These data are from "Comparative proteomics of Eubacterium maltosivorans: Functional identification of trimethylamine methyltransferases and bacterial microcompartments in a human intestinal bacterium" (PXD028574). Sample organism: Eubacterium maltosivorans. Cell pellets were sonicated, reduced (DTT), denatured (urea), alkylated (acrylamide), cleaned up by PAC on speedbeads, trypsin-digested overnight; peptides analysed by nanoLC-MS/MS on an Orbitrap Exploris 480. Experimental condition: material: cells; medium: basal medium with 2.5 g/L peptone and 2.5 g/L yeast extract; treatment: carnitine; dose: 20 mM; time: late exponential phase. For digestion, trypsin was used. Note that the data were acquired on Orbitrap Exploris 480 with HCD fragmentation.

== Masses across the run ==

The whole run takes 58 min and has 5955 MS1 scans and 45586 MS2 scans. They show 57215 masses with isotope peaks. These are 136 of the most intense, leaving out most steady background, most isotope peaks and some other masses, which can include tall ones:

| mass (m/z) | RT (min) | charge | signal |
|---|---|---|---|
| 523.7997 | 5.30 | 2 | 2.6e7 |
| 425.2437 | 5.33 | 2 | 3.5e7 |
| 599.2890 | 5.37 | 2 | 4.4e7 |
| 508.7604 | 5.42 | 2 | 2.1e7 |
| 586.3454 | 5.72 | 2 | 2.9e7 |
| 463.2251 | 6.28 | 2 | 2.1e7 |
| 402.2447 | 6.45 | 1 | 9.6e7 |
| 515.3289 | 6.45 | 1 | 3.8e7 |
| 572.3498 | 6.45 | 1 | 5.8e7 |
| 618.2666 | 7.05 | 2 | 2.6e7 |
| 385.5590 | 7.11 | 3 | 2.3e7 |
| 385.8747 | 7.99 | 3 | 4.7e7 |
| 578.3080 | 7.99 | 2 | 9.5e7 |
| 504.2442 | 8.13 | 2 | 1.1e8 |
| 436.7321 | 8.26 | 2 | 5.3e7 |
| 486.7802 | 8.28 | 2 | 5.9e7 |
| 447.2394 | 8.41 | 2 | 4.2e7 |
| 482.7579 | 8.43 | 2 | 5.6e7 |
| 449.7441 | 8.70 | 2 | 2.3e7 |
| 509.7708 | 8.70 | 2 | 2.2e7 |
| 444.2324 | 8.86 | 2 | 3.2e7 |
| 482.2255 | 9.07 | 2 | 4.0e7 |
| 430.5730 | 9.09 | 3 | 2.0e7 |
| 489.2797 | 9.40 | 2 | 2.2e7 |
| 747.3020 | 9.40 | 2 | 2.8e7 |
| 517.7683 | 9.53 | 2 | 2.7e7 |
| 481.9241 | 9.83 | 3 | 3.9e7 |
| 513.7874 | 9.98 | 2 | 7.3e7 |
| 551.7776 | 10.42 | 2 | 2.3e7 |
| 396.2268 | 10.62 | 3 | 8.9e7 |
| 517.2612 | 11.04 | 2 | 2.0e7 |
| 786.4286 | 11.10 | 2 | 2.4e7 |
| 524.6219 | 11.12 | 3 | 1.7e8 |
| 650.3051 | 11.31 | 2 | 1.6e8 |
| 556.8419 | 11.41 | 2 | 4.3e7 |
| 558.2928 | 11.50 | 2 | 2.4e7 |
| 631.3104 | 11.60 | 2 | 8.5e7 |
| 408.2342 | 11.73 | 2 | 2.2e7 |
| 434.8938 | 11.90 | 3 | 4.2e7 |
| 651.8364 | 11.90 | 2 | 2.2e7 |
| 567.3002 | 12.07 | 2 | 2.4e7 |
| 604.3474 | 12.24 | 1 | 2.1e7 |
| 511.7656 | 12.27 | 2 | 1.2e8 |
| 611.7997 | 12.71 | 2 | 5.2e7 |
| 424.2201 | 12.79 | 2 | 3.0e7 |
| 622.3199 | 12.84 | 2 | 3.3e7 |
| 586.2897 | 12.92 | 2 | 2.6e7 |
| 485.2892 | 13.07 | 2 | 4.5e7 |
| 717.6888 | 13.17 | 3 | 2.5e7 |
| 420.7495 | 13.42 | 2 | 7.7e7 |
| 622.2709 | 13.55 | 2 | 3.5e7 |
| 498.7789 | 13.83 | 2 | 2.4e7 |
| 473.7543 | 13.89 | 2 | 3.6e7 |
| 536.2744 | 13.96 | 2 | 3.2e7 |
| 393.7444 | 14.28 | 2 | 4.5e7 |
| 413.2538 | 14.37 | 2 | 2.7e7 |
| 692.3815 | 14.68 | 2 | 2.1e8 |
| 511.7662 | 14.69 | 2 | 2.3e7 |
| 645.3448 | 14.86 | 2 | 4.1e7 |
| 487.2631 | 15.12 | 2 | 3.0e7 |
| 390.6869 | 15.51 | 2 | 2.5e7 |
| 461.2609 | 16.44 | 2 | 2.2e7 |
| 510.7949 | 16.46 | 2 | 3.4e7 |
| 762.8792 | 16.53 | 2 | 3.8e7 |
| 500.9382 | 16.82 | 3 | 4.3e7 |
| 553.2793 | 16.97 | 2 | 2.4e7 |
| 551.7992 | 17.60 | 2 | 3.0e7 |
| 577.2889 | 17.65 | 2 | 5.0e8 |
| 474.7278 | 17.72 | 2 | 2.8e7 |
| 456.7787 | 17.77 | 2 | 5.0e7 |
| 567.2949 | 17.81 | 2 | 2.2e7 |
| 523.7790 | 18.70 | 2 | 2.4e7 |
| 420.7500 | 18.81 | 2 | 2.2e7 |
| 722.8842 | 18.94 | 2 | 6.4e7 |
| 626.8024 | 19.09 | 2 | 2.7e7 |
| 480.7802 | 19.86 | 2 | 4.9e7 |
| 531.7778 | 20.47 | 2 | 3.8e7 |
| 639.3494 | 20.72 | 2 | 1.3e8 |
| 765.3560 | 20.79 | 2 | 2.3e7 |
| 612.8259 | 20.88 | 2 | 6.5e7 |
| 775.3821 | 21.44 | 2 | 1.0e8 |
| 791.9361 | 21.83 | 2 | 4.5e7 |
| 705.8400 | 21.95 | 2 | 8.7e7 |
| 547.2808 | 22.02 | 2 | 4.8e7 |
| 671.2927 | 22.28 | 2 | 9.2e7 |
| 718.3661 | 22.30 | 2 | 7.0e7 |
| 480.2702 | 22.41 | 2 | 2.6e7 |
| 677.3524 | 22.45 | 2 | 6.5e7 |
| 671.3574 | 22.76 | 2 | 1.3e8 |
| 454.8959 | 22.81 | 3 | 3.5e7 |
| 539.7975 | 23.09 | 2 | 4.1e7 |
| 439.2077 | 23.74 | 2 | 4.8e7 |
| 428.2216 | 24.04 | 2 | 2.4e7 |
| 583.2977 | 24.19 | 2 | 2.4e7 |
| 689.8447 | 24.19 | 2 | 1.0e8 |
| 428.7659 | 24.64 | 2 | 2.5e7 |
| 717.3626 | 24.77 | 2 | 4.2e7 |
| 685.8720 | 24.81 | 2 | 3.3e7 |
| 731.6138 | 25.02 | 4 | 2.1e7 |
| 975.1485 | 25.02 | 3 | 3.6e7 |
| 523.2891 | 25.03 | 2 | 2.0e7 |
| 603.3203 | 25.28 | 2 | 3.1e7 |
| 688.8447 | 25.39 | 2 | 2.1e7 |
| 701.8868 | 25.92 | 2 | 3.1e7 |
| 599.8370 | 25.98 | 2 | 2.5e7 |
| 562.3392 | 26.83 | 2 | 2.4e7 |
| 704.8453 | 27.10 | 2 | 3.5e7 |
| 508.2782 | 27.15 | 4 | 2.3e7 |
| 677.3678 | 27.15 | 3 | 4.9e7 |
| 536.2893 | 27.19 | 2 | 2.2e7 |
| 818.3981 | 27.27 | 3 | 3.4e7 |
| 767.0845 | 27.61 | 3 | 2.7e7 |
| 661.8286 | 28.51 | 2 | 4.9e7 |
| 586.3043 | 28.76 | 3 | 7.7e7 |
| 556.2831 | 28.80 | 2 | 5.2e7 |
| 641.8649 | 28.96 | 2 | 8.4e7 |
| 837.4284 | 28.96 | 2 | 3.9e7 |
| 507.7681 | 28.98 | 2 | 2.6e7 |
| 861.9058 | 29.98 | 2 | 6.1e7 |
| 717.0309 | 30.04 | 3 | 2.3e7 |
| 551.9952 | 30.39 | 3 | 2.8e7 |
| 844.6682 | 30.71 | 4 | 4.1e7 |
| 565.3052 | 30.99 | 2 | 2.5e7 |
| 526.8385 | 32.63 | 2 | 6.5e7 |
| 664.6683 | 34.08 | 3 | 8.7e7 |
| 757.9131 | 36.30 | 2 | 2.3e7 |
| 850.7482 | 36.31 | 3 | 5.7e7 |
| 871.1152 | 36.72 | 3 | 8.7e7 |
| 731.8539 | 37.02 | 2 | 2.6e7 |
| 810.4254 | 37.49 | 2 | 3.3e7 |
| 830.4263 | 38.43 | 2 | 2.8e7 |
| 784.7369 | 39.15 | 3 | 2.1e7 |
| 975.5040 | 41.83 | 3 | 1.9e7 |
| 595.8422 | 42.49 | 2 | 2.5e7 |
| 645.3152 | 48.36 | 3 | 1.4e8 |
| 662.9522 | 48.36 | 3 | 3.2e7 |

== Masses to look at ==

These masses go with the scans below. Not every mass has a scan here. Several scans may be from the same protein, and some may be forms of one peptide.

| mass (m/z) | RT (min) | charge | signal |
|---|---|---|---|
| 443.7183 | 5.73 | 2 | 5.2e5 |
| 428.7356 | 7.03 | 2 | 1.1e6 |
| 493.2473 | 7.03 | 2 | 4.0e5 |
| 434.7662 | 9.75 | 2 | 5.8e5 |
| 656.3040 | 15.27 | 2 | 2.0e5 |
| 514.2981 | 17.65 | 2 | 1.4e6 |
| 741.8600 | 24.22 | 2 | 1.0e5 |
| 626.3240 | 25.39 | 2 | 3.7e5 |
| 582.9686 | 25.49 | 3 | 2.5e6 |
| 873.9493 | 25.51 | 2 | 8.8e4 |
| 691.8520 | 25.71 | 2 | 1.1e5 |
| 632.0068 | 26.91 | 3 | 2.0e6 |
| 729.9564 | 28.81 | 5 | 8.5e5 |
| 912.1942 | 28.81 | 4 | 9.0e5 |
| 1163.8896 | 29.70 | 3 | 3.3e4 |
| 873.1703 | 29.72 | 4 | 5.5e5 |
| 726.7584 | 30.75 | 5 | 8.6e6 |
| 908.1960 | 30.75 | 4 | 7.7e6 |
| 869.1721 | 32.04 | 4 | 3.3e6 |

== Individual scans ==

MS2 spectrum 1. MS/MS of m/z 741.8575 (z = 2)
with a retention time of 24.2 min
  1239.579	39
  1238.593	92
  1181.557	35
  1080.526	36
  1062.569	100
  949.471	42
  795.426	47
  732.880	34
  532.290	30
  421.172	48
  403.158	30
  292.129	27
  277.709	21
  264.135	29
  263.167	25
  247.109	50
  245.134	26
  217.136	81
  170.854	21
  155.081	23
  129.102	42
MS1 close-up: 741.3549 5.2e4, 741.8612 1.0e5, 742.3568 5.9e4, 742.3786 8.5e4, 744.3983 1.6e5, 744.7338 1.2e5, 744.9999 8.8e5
Annotation: y8 (949.471), y9 +M (1080.526), y10 +T (1181.557), y11 +G (1238.593), b2 +MI (245.134), a2 (217.136)
Top candidate: MIGTMTVNTEVMR, 90%
From: Argininosuccinate lyase (argH, A0A4P9C4N4)

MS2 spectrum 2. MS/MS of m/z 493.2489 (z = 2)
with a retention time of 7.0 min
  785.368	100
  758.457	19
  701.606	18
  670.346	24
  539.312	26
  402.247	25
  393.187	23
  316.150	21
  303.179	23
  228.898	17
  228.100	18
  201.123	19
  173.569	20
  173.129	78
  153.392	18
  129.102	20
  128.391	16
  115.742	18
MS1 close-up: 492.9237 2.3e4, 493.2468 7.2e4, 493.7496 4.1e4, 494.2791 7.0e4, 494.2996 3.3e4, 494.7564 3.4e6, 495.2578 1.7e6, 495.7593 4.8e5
Annotation: y2 +QR (303.179), y3 +V (402.247), y4 +H (539.312), y5 +M (670.346), y6 +D (785.368), y6++ (393.187), b2 +TV (201.123), b3 +D (316.150), a2 (173.129)
Top candidate: TVDMHVQR, 99%
From: Stage 0 sporulation protein A homolog (CPZ25_007760, A0A4V1GLW7)

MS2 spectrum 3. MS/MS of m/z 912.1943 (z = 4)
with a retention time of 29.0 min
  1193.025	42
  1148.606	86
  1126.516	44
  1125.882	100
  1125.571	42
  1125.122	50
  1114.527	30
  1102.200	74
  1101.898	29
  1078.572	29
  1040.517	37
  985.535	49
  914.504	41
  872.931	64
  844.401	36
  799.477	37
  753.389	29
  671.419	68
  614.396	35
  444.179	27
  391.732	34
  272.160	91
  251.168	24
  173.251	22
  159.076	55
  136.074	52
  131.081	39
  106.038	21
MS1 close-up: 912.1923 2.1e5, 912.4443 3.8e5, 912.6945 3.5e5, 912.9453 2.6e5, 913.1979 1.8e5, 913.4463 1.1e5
Annotation: y5 (614.396), y6 +G (671.419), y7 +Q (799.477), y8 +D (914.504), y9 +A (985.535), y10 +Y (1148.606), y29++++ (844.401), b2 +SA (159.076), b3 +L (272.160), y7-NH3++ (391.732), a2 (131.081), imm. Y (136.074)
Top candidate: SALANAENNHNM(+15.99)DPEKLYIDQIYADQGPTLKR, 90%
From: Large ribosomal subunit protein uL22 (rplV, A0A4P9C8J4)

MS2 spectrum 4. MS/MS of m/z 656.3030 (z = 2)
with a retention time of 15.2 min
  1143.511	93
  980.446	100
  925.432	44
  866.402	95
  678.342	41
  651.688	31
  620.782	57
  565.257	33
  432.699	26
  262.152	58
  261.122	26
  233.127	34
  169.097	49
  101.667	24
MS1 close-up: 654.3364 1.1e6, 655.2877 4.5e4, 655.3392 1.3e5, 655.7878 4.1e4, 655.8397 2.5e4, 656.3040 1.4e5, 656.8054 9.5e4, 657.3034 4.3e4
Annotation: y2 +SR (262.152), y5 +STD (565.257), y6 +I (678.342), y8 +GM (866.402), y9 +N (980.446), y10 +Y (1143.511), y11++ +P (620.782), b2 +AP (169.097), internal-PY-CO (233.127), internal-PY (261.122)
Top candidate: APYNGMISTDSR, 99%
From: Carbohydrate kinase (CPZ25_020305, A0A4P9CD09)

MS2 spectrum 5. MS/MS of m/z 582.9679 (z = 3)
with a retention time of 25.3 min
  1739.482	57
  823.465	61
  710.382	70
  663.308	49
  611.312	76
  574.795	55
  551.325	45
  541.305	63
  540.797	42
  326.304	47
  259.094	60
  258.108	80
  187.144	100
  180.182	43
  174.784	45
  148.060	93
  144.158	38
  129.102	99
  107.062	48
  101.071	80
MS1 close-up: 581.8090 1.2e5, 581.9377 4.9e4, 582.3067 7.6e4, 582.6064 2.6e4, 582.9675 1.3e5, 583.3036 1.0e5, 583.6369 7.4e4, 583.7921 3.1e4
Annotation: y1 +E (148.060), b6 (611.312), b7 +V (710.382), b8 +L (823.465), y2-H2O (258.108), y2-NH3 (259.094), imm. Q (101.071)
Top candidate: TSHITAVLKEYEVQE, 90%
From: Large ribosomal subunit protein uL22 (rplV, A0A4P9C8J4)

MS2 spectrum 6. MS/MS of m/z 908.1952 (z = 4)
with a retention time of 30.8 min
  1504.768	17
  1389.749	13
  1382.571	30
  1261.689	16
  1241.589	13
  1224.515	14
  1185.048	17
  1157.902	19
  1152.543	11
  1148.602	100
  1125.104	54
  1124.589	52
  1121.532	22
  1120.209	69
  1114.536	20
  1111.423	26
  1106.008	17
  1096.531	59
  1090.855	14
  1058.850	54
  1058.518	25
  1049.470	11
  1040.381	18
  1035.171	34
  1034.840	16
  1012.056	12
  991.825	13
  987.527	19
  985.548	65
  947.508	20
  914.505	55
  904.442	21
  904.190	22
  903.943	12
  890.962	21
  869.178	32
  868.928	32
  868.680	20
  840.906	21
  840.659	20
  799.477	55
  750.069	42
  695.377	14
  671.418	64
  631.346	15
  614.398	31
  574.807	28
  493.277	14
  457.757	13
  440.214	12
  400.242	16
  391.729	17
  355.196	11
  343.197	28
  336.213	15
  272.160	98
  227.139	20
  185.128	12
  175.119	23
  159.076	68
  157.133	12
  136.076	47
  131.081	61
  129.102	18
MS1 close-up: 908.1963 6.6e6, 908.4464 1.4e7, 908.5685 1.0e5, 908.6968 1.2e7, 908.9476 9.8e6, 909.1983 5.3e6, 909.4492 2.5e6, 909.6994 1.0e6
Compared with scan 3, this peptide measures about 16.00 Da lighter. Recurring here: scan 3's b2, b3, y5, y6, y7, y8, y9 and y10.
Annotation: y1 +R (175.119), y5 (614.398), y6 +G (671.418), y6++ (336.213), y7 +Q (799.477), y7++ (400.242), y8 +D (914.505), y8++ (457.757), y9 +A (985.548), y9++ (493.277), y10 +Y (1148.602), y10++ (574.807), y11 +I (1261.689), y11++ (631.346), y12 +Q (1389.749), y12++ (695.377), y13 +D (1504.768), y15++ +YI (890.962), y16++ +L (947.508), y19++ +PEK (1124.589), y19+++ (750.069), y25+++ (991.825), y26+++ +E (1034.840), y27+++ +A (1058.518), y28+++ +N (1096.531), y29+++ +A (1120.209), y30+++ +L (1157.902), y30++++ (868.680), b2 +SA (159.076), b3 +L (272.160), b4 +A (343.197), b13 (1382.571), b21++ (1185.048), b22++ +I (1241.589), b31+++ (1152.543), y7-NH3++ (391.729), b5-NH3 (440.214), a2 (131.081), precursor-NH3++++ (903.943), internal-AL-CO (157.133), internal-AL (185.128), internal-PEK (355.196), imm. Y (136.076), y30++++ M+1 (868.928), y30++++ M+2 (869.178), precursor-NH3++++ M+1 (904.190), precursor-NH3++++ M+2 (904.442), y26+++ M+1 (1035.171), y27+++ M+1 (1058.850)
Top candidate: SALANAENNHNMDPEKLYIDQIYADQGPTLKR, 99%
From: Large ribosomal subunit protein uL22 (rplV, A0A4P9C8J4)

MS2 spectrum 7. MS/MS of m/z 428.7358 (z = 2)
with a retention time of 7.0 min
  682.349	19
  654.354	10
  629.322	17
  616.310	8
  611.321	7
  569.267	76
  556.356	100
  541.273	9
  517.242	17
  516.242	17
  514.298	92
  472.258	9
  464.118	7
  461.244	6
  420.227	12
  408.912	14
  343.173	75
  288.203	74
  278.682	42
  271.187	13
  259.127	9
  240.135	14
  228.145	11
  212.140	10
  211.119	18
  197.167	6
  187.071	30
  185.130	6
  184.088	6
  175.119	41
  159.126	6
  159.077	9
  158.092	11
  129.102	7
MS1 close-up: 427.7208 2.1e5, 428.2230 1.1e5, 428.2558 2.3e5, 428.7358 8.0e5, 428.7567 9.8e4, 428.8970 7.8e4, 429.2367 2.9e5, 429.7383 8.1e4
Annotation: y1 +R (175.119), y2 +L (288.203), y4 +PE (514.298), y5 +D (629.322), b2 +AR (228.145), b3 +D (343.173), b5 +PE (569.267), b6 +L (682.349), y1-NH3 (158.092), b2-NH3 (211.119), a5 (541.273), a6 (654.354)
Top candidate: ARDPELR, 90%
From: Single-stranded DNA-binding protein (CPZ25_013170, A0A4P9CBM4)

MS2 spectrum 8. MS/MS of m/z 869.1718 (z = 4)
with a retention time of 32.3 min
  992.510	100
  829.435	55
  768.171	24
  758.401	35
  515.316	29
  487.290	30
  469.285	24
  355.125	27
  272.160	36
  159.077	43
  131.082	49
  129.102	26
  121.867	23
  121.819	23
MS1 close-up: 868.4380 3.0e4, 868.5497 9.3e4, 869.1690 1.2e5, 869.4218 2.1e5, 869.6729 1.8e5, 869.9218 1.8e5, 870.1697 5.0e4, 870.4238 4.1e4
Against scan 6, the neutral mass is about 156.09 Da lighter. Recurring here: that scan's b2 and b3. Shifted by that mass: that scan's y6 to 515.316 (y5 here), y8 to 758.401 (y7 here), y9 to 829.435 (y8 here), y10 to 992.510 (y9 here).
Annotation: y5 (515.316), y7 +DQ (758.401), y8 +A (829.435), y9 +Y (992.510), b2 +SA (159.077), b3 +L (272.160), y1-H2O (129.102), a2 (131.082)
Top candidate: SALANAENNHNMDPEKLYIDQIYADQGPTLK, 60%; or something unlisted, 40%
From: Large ribosomal subunit protein uL22 (rplV, A0A4P9C8J4), if the peptide is right

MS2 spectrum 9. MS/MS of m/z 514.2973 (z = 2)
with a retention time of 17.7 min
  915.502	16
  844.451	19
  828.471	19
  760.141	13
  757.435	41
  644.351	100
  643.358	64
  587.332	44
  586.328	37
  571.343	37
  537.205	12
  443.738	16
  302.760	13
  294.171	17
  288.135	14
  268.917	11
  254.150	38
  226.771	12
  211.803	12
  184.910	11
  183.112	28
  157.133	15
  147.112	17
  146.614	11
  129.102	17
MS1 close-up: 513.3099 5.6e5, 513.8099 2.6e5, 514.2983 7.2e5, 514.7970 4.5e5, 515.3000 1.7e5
Annotation: no assignments
Top candidate: unknown

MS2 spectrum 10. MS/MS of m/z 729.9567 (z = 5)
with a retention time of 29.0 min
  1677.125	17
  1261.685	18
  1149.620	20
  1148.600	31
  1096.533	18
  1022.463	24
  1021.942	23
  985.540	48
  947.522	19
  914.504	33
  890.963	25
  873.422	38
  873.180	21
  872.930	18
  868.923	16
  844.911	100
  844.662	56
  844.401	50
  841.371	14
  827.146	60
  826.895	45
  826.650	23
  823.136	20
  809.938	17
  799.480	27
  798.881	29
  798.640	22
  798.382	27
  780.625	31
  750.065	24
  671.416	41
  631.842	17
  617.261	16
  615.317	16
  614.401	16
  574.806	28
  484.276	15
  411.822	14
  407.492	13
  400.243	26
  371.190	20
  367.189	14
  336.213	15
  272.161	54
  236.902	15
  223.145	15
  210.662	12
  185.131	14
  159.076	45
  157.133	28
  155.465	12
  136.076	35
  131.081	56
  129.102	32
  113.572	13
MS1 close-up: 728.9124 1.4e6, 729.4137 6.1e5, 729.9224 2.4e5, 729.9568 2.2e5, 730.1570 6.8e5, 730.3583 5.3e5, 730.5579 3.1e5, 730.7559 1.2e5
Same neutral mass as scan 3, at another charge and at about the same time. Recurring here: that scan's b2, b3, y5, y6, y7, y8, y9 and y10.
Annotation: y5 (614.401), y6 +G (671.416), y6++ (336.213), y7 +Q (799.480), y7++ (400.243), y8 +D (914.504), y9 +A (985.540), y10 +Y (1148.600), y10++ (574.806), y11 +I (1261.685), y15++ (890.963), y19+++ (750.065), b2 +SA (159.076), b3 +L (272.161), b10 (1022.463), a2 (131.081), imm. Y (136.076)
Top candidate: SALANAENNHNM(+15.99)DPEKLYIDQIYADQGPTLKR, 90%
From: Large ribosomal subunit protein uL22 (rplV, A0A4P9C8J4)

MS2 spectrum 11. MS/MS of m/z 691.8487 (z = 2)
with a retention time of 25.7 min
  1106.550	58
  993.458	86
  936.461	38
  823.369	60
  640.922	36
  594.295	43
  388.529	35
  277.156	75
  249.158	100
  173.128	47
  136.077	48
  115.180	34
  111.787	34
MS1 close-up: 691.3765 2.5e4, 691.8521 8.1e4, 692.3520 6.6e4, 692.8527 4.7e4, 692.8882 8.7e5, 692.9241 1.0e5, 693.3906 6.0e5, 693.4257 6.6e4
Annotation: y6 (594.295), y8 +DN (823.369), y9 +L (936.461), y10 +G (993.458), y11 +L (1106.550), b2 +YL (277.156), a2 (249.158), imm. Y (136.077)
Top candidate: YLLGLDNGGTMTK, 90%
From: Carbohydrate kinase (CPZ25_020305, A0A4P9CD09)

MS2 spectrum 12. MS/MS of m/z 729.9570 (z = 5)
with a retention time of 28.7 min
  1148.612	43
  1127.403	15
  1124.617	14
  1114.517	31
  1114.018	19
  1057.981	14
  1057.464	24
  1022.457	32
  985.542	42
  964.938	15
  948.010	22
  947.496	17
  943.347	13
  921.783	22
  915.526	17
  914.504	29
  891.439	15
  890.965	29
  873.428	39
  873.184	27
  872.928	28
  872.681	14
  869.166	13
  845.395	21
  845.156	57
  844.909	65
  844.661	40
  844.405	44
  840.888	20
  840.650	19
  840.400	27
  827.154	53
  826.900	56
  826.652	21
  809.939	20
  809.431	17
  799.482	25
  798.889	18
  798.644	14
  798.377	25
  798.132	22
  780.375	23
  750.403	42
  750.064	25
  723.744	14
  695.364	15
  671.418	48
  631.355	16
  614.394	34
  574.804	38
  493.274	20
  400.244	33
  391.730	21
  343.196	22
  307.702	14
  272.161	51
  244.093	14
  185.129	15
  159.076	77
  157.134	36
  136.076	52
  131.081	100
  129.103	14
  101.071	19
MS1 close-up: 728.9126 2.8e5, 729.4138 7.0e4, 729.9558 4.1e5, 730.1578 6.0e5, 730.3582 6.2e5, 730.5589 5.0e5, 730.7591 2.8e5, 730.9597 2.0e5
The same neutral mass as scan 3, in a different charge state and at about the same time. Shared peaks include scan 3's b2, b3, y5, y6, y7, y8, y9 and y10.
Annotation: y5 (614.394), y5++ (307.702), y6 +G (671.418), y7 +Q (799.482), y7++ (400.244), y8 +D (914.504), y9 +A (985.542), y9++ (493.274), y10 +Y (1148.612), y10++ (574.804), y11++ +I (631.355), y12++ +Q (695.364), y14++ +ID (809.431), y15++ +Y (890.965), y16++ +L (947.496), y19++ +PEK (1124.617), y19+++ (750.064), b2 +SA (159.076), b3 +L (272.161), b4 +A (343.196), b10 (1022.457), y7-NH3++ (391.730), a2 (131.081), internal-AL-CO (157.134), internal-AL (185.129), internal-EN (244.093), imm. Q (101.071), imm. Y (136.076), y19+++ M+1 (750.403), y14++ M+1 (809.939)
Top candidate: SALANAENNHNM(+15.99)DPEKLYIDQIYADQGPTLKR, 98%
From: Large ribosomal subunit protein uL22 (rplV, A0A4P9C8J4)

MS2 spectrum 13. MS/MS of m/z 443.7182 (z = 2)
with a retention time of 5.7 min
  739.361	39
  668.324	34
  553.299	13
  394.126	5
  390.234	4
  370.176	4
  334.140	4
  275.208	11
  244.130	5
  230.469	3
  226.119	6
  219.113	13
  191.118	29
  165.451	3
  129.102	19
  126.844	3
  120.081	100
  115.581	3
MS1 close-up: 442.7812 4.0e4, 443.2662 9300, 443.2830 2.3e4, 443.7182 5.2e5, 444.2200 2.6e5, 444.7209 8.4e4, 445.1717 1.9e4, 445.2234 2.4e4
Annotation: y2 +KK (275.208), y3 +D (390.234), y4 +Y (553.299), y5 +D (668.324), y6 +A (739.361), b2 +FA (219.113), b3 +D (334.140), y1-H2O (129.102), a2 (191.118), internal-DK (244.130), internal-DYD (394.126), imm. F (120.081)
Top candidate: FADYDKK, 99%
From: Carbohydrate kinase (CPZ25_020305, A0A4P9CD09)

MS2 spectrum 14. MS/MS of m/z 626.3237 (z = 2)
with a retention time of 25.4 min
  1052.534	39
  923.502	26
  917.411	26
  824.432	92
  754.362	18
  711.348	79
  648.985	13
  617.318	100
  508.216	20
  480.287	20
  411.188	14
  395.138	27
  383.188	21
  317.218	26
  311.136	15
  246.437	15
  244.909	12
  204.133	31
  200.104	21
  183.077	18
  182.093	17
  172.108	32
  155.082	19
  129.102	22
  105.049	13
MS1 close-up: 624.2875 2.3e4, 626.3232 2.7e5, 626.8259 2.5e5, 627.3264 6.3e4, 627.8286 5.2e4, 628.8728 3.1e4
Annotation: y2 +GK (204.133), y3 +L (317.218), y4 +Y (480.287), y6 +CQ (711.348), y7 +I (824.432), y8 +V (923.502), y9 +E (1052.534), b2 +QA (200.104), y1-H2O (129.102), b2-H2O (182.093), b2-NH3 (183.077), b3-H2O (311.136), b4-NH3 (411.188), b7-H2O (754.362), b8-H2O (917.411), a2 (172.108), precursor-H2O++ (617.318), internal-CQY (395.138)
Top candidate: QAEVICQYLGK, 99%
From: Single-stranded DNA-binding protein (CPZ25_013170, A0A4P9CBM4)

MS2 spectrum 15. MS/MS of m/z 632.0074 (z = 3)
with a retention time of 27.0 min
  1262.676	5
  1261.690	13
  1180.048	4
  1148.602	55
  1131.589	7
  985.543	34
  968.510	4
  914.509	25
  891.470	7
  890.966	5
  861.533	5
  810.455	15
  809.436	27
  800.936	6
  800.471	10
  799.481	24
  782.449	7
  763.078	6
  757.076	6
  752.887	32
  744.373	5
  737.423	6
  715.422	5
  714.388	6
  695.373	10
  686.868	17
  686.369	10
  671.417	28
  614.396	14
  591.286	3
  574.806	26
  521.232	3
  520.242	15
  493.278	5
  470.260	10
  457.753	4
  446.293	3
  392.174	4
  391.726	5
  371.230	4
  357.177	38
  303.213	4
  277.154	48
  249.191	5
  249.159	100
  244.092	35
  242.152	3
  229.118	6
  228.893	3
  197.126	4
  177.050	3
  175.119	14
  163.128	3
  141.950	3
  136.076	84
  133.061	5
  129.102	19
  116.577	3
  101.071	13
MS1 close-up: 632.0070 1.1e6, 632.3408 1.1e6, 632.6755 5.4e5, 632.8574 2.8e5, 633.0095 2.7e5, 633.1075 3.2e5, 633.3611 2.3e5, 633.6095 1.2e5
Relative to scan 6, this peptide measures about 1735.75 Da lighter. Recurring here: that scan's y8++, y9, y9++, y10, y10++, y11, y12++ and y15++.
Annotation: y1 +R (175.119), y2 +K (303.213), y5 +PTL (614.396), y6 +G (671.417), y7 +Q (799.481), y8 +D (914.509), y8++ (457.753), y9 +A (985.543), y9++ (493.278), y10 +Y (1148.602), y10++ (574.806), y11 +I (1261.690), y12++ +Q (695.373), y13++ +D (752.887), y14++ +I (809.436), y15++ +Y (890.966), b2 +LY (277.154), y7-NH3 (782.449), y7-NH3++ (391.726), y9-NH3 (968.510), y10-NH3 (1131.589), y12-H2O++ (686.369), y12-NH3++ (686.868), y13-NH3++ (744.373), b7-H2O (891.470), a2 (249.159), internal-ID (229.118), internal-QI (242.152), internal-DQ (244.092), internal-IDQ (357.177), internal-IDQI (470.260), internal-YIDQ (520.242), imm. Q (101.071), imm. Y (136.076)
Top candidate: LYIDQIYADQGPTLKR, 99%
From: Large ribosomal subunit protein uL22 (rplV, A0A4P9C8J4)

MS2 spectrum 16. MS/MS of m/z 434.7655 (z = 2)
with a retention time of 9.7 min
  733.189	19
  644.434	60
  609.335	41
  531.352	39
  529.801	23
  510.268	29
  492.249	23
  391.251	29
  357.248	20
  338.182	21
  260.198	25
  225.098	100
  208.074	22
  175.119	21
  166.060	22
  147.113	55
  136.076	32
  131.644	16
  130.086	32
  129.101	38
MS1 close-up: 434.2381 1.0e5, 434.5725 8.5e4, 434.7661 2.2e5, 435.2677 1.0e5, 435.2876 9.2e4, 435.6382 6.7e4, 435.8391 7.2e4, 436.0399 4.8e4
Annotation: y1 +K (147.113), y2 +L (260.198), y5 +TAV (531.352), y6 +I (644.434), y7++ +H (391.251), b2 +SH (225.098), b3 +I (338.182), b5 +TA (510.268), b6 +V (609.335), y1-H2O (129.101), y1-NH3 (130.086)
Top candidate: SHITAVLK, 99%
From: Large ribosomal subunit protein uL22 (rplV, A0A4P9C8J4)

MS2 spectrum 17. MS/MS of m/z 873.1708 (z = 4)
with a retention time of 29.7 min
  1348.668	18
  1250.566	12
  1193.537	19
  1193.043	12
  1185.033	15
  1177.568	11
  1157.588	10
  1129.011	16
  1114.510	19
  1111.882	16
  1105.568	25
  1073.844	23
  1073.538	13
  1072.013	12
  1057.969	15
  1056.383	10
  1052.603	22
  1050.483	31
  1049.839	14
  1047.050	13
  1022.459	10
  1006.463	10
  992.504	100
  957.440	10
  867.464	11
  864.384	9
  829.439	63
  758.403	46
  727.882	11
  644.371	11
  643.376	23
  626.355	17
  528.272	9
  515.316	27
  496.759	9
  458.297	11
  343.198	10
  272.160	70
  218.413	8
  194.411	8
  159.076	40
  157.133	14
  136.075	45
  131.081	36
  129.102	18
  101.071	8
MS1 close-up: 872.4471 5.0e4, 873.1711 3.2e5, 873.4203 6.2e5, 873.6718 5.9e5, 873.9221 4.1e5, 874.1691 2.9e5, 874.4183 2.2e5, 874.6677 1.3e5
Against scan 10, the neutral mass is about 156.09 Da lighter. The peaks in common include scan 10's b2, b3 and b10. Moved by the same mass: scan 10's y5 to 458.297 (y4 here), y6 to 515.316 (y5 here), y7 to 643.376 (y6 here), y8 to 758.403 (y7 here), y9 to 829.439 (y8 here).
Annotation: y4 (458.297), y5 +G (515.316), y6 +Q (643.376), y7 +D (758.403), y8 +A (829.439), y9 +Y (992.504), y9++ (496.759), y12 +DQI (1348.668), y20++ (1177.568), y27+++ (1049.839), b2 +SA (159.076), b3 +L (272.160), b4 +A (343.198), b6 +NA (528.272), b10 (1022.459), b20++ (1129.011), b21++ +Q (1193.043), y1-H2O (129.102), y6-NH3 (626.355), a2 (131.081), imm. Q (101.071), imm. Y (136.075), b21++ M+1 (1193.537)
Top candidate: SALANAENNHNM(+15.99)DPEKLYIDQIYADQGPTLK, 98%
From: Large ribosomal subunit protein uL22 (rplV, A0A4P9C8J4)

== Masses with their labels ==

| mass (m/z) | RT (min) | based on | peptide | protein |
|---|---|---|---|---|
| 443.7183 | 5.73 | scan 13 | FADYDKK | Carbohydrate kinase (A0A4P9CD09) |
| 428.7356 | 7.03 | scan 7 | ARDPELR | Single-stranded DNA-binding protein (A0A4P9CBM4) |
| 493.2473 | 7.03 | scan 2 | TVDMHVQR | Stage 0 sporulation protein A homolog (A0A4V1GLW7) |
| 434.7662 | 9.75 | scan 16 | SHITAVLK | rplV |
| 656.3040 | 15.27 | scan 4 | APYNGMISTDSR | Carbohydrate kinase (A0A4P9CD09) |
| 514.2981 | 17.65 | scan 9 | unassigned | - |
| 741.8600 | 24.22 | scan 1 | MIGTMTVNTEVMR | argH |
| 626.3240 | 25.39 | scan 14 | QAEVICQYLGK | Single-stranded DNA-binding protein (A0A4P9CBM4) |
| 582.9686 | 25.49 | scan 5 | TSHITAVLKEYEVQE | rplV |
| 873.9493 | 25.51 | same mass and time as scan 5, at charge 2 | TSHITAVLKEYEVQE | rplV |
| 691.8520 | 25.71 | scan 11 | YLLGLDNGGTMTK | Carbohydrate kinase (A0A4P9CD09) |
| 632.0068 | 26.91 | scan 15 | LYIDQIYADQGPTLKR | rplV |
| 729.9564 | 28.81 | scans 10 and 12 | SALANAENNHNM(+15.99)DPEKLYIDQIYADQGPTLKR | rplV |
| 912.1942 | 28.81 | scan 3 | SALANAENNHNM(+15.99)DPEKLYIDQIYADQGPTLKR | rplV |
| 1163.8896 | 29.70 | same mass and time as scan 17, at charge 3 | SALANAENNHNM(+15.99)DPEKLYIDQIYADQGPTLK | rplV |
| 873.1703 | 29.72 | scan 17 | SALANAENNHNM(+15.99)DPEKLYIDQIYADQGPTLK | rplV |
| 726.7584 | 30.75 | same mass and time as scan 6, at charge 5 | SALANAENNHNMDPEKLYIDQIYADQGPTLKR | rplV |
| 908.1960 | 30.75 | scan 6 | SALANAENNHNMDPEKLYIDQIYADQGPTLKR | rplV |
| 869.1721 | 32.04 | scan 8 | SALANAENNHNMDPEKLYIDQIYADQGPTLK (uncertain) | rplV, if the peptide is right |

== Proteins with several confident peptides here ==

- Scans 3, 5, 6, 10, 12, 15, 16 and 17: 5 peptides of Large ribosomal subunit protein uL22 (rplV, A0A4P9C8J4). These scans cover residues 53-84 and 100-114 of its 114 residues. Scan 8 may belong here too.
- Scans 4, 11 and 13: 3 peptides of Carbohydrate kinase (CPZ25_020305, A0A4P9CD09). These scans cover residues 4-16, 94-105 and 475-481 of its 499 residues.
- Scans 7 and 14: 2 peptides of Single-stranded DNA-binding protein (CPZ25_013170, A0A4P9CBM4). These scans cover residues 11-17 and 55-65 of its 154 residues.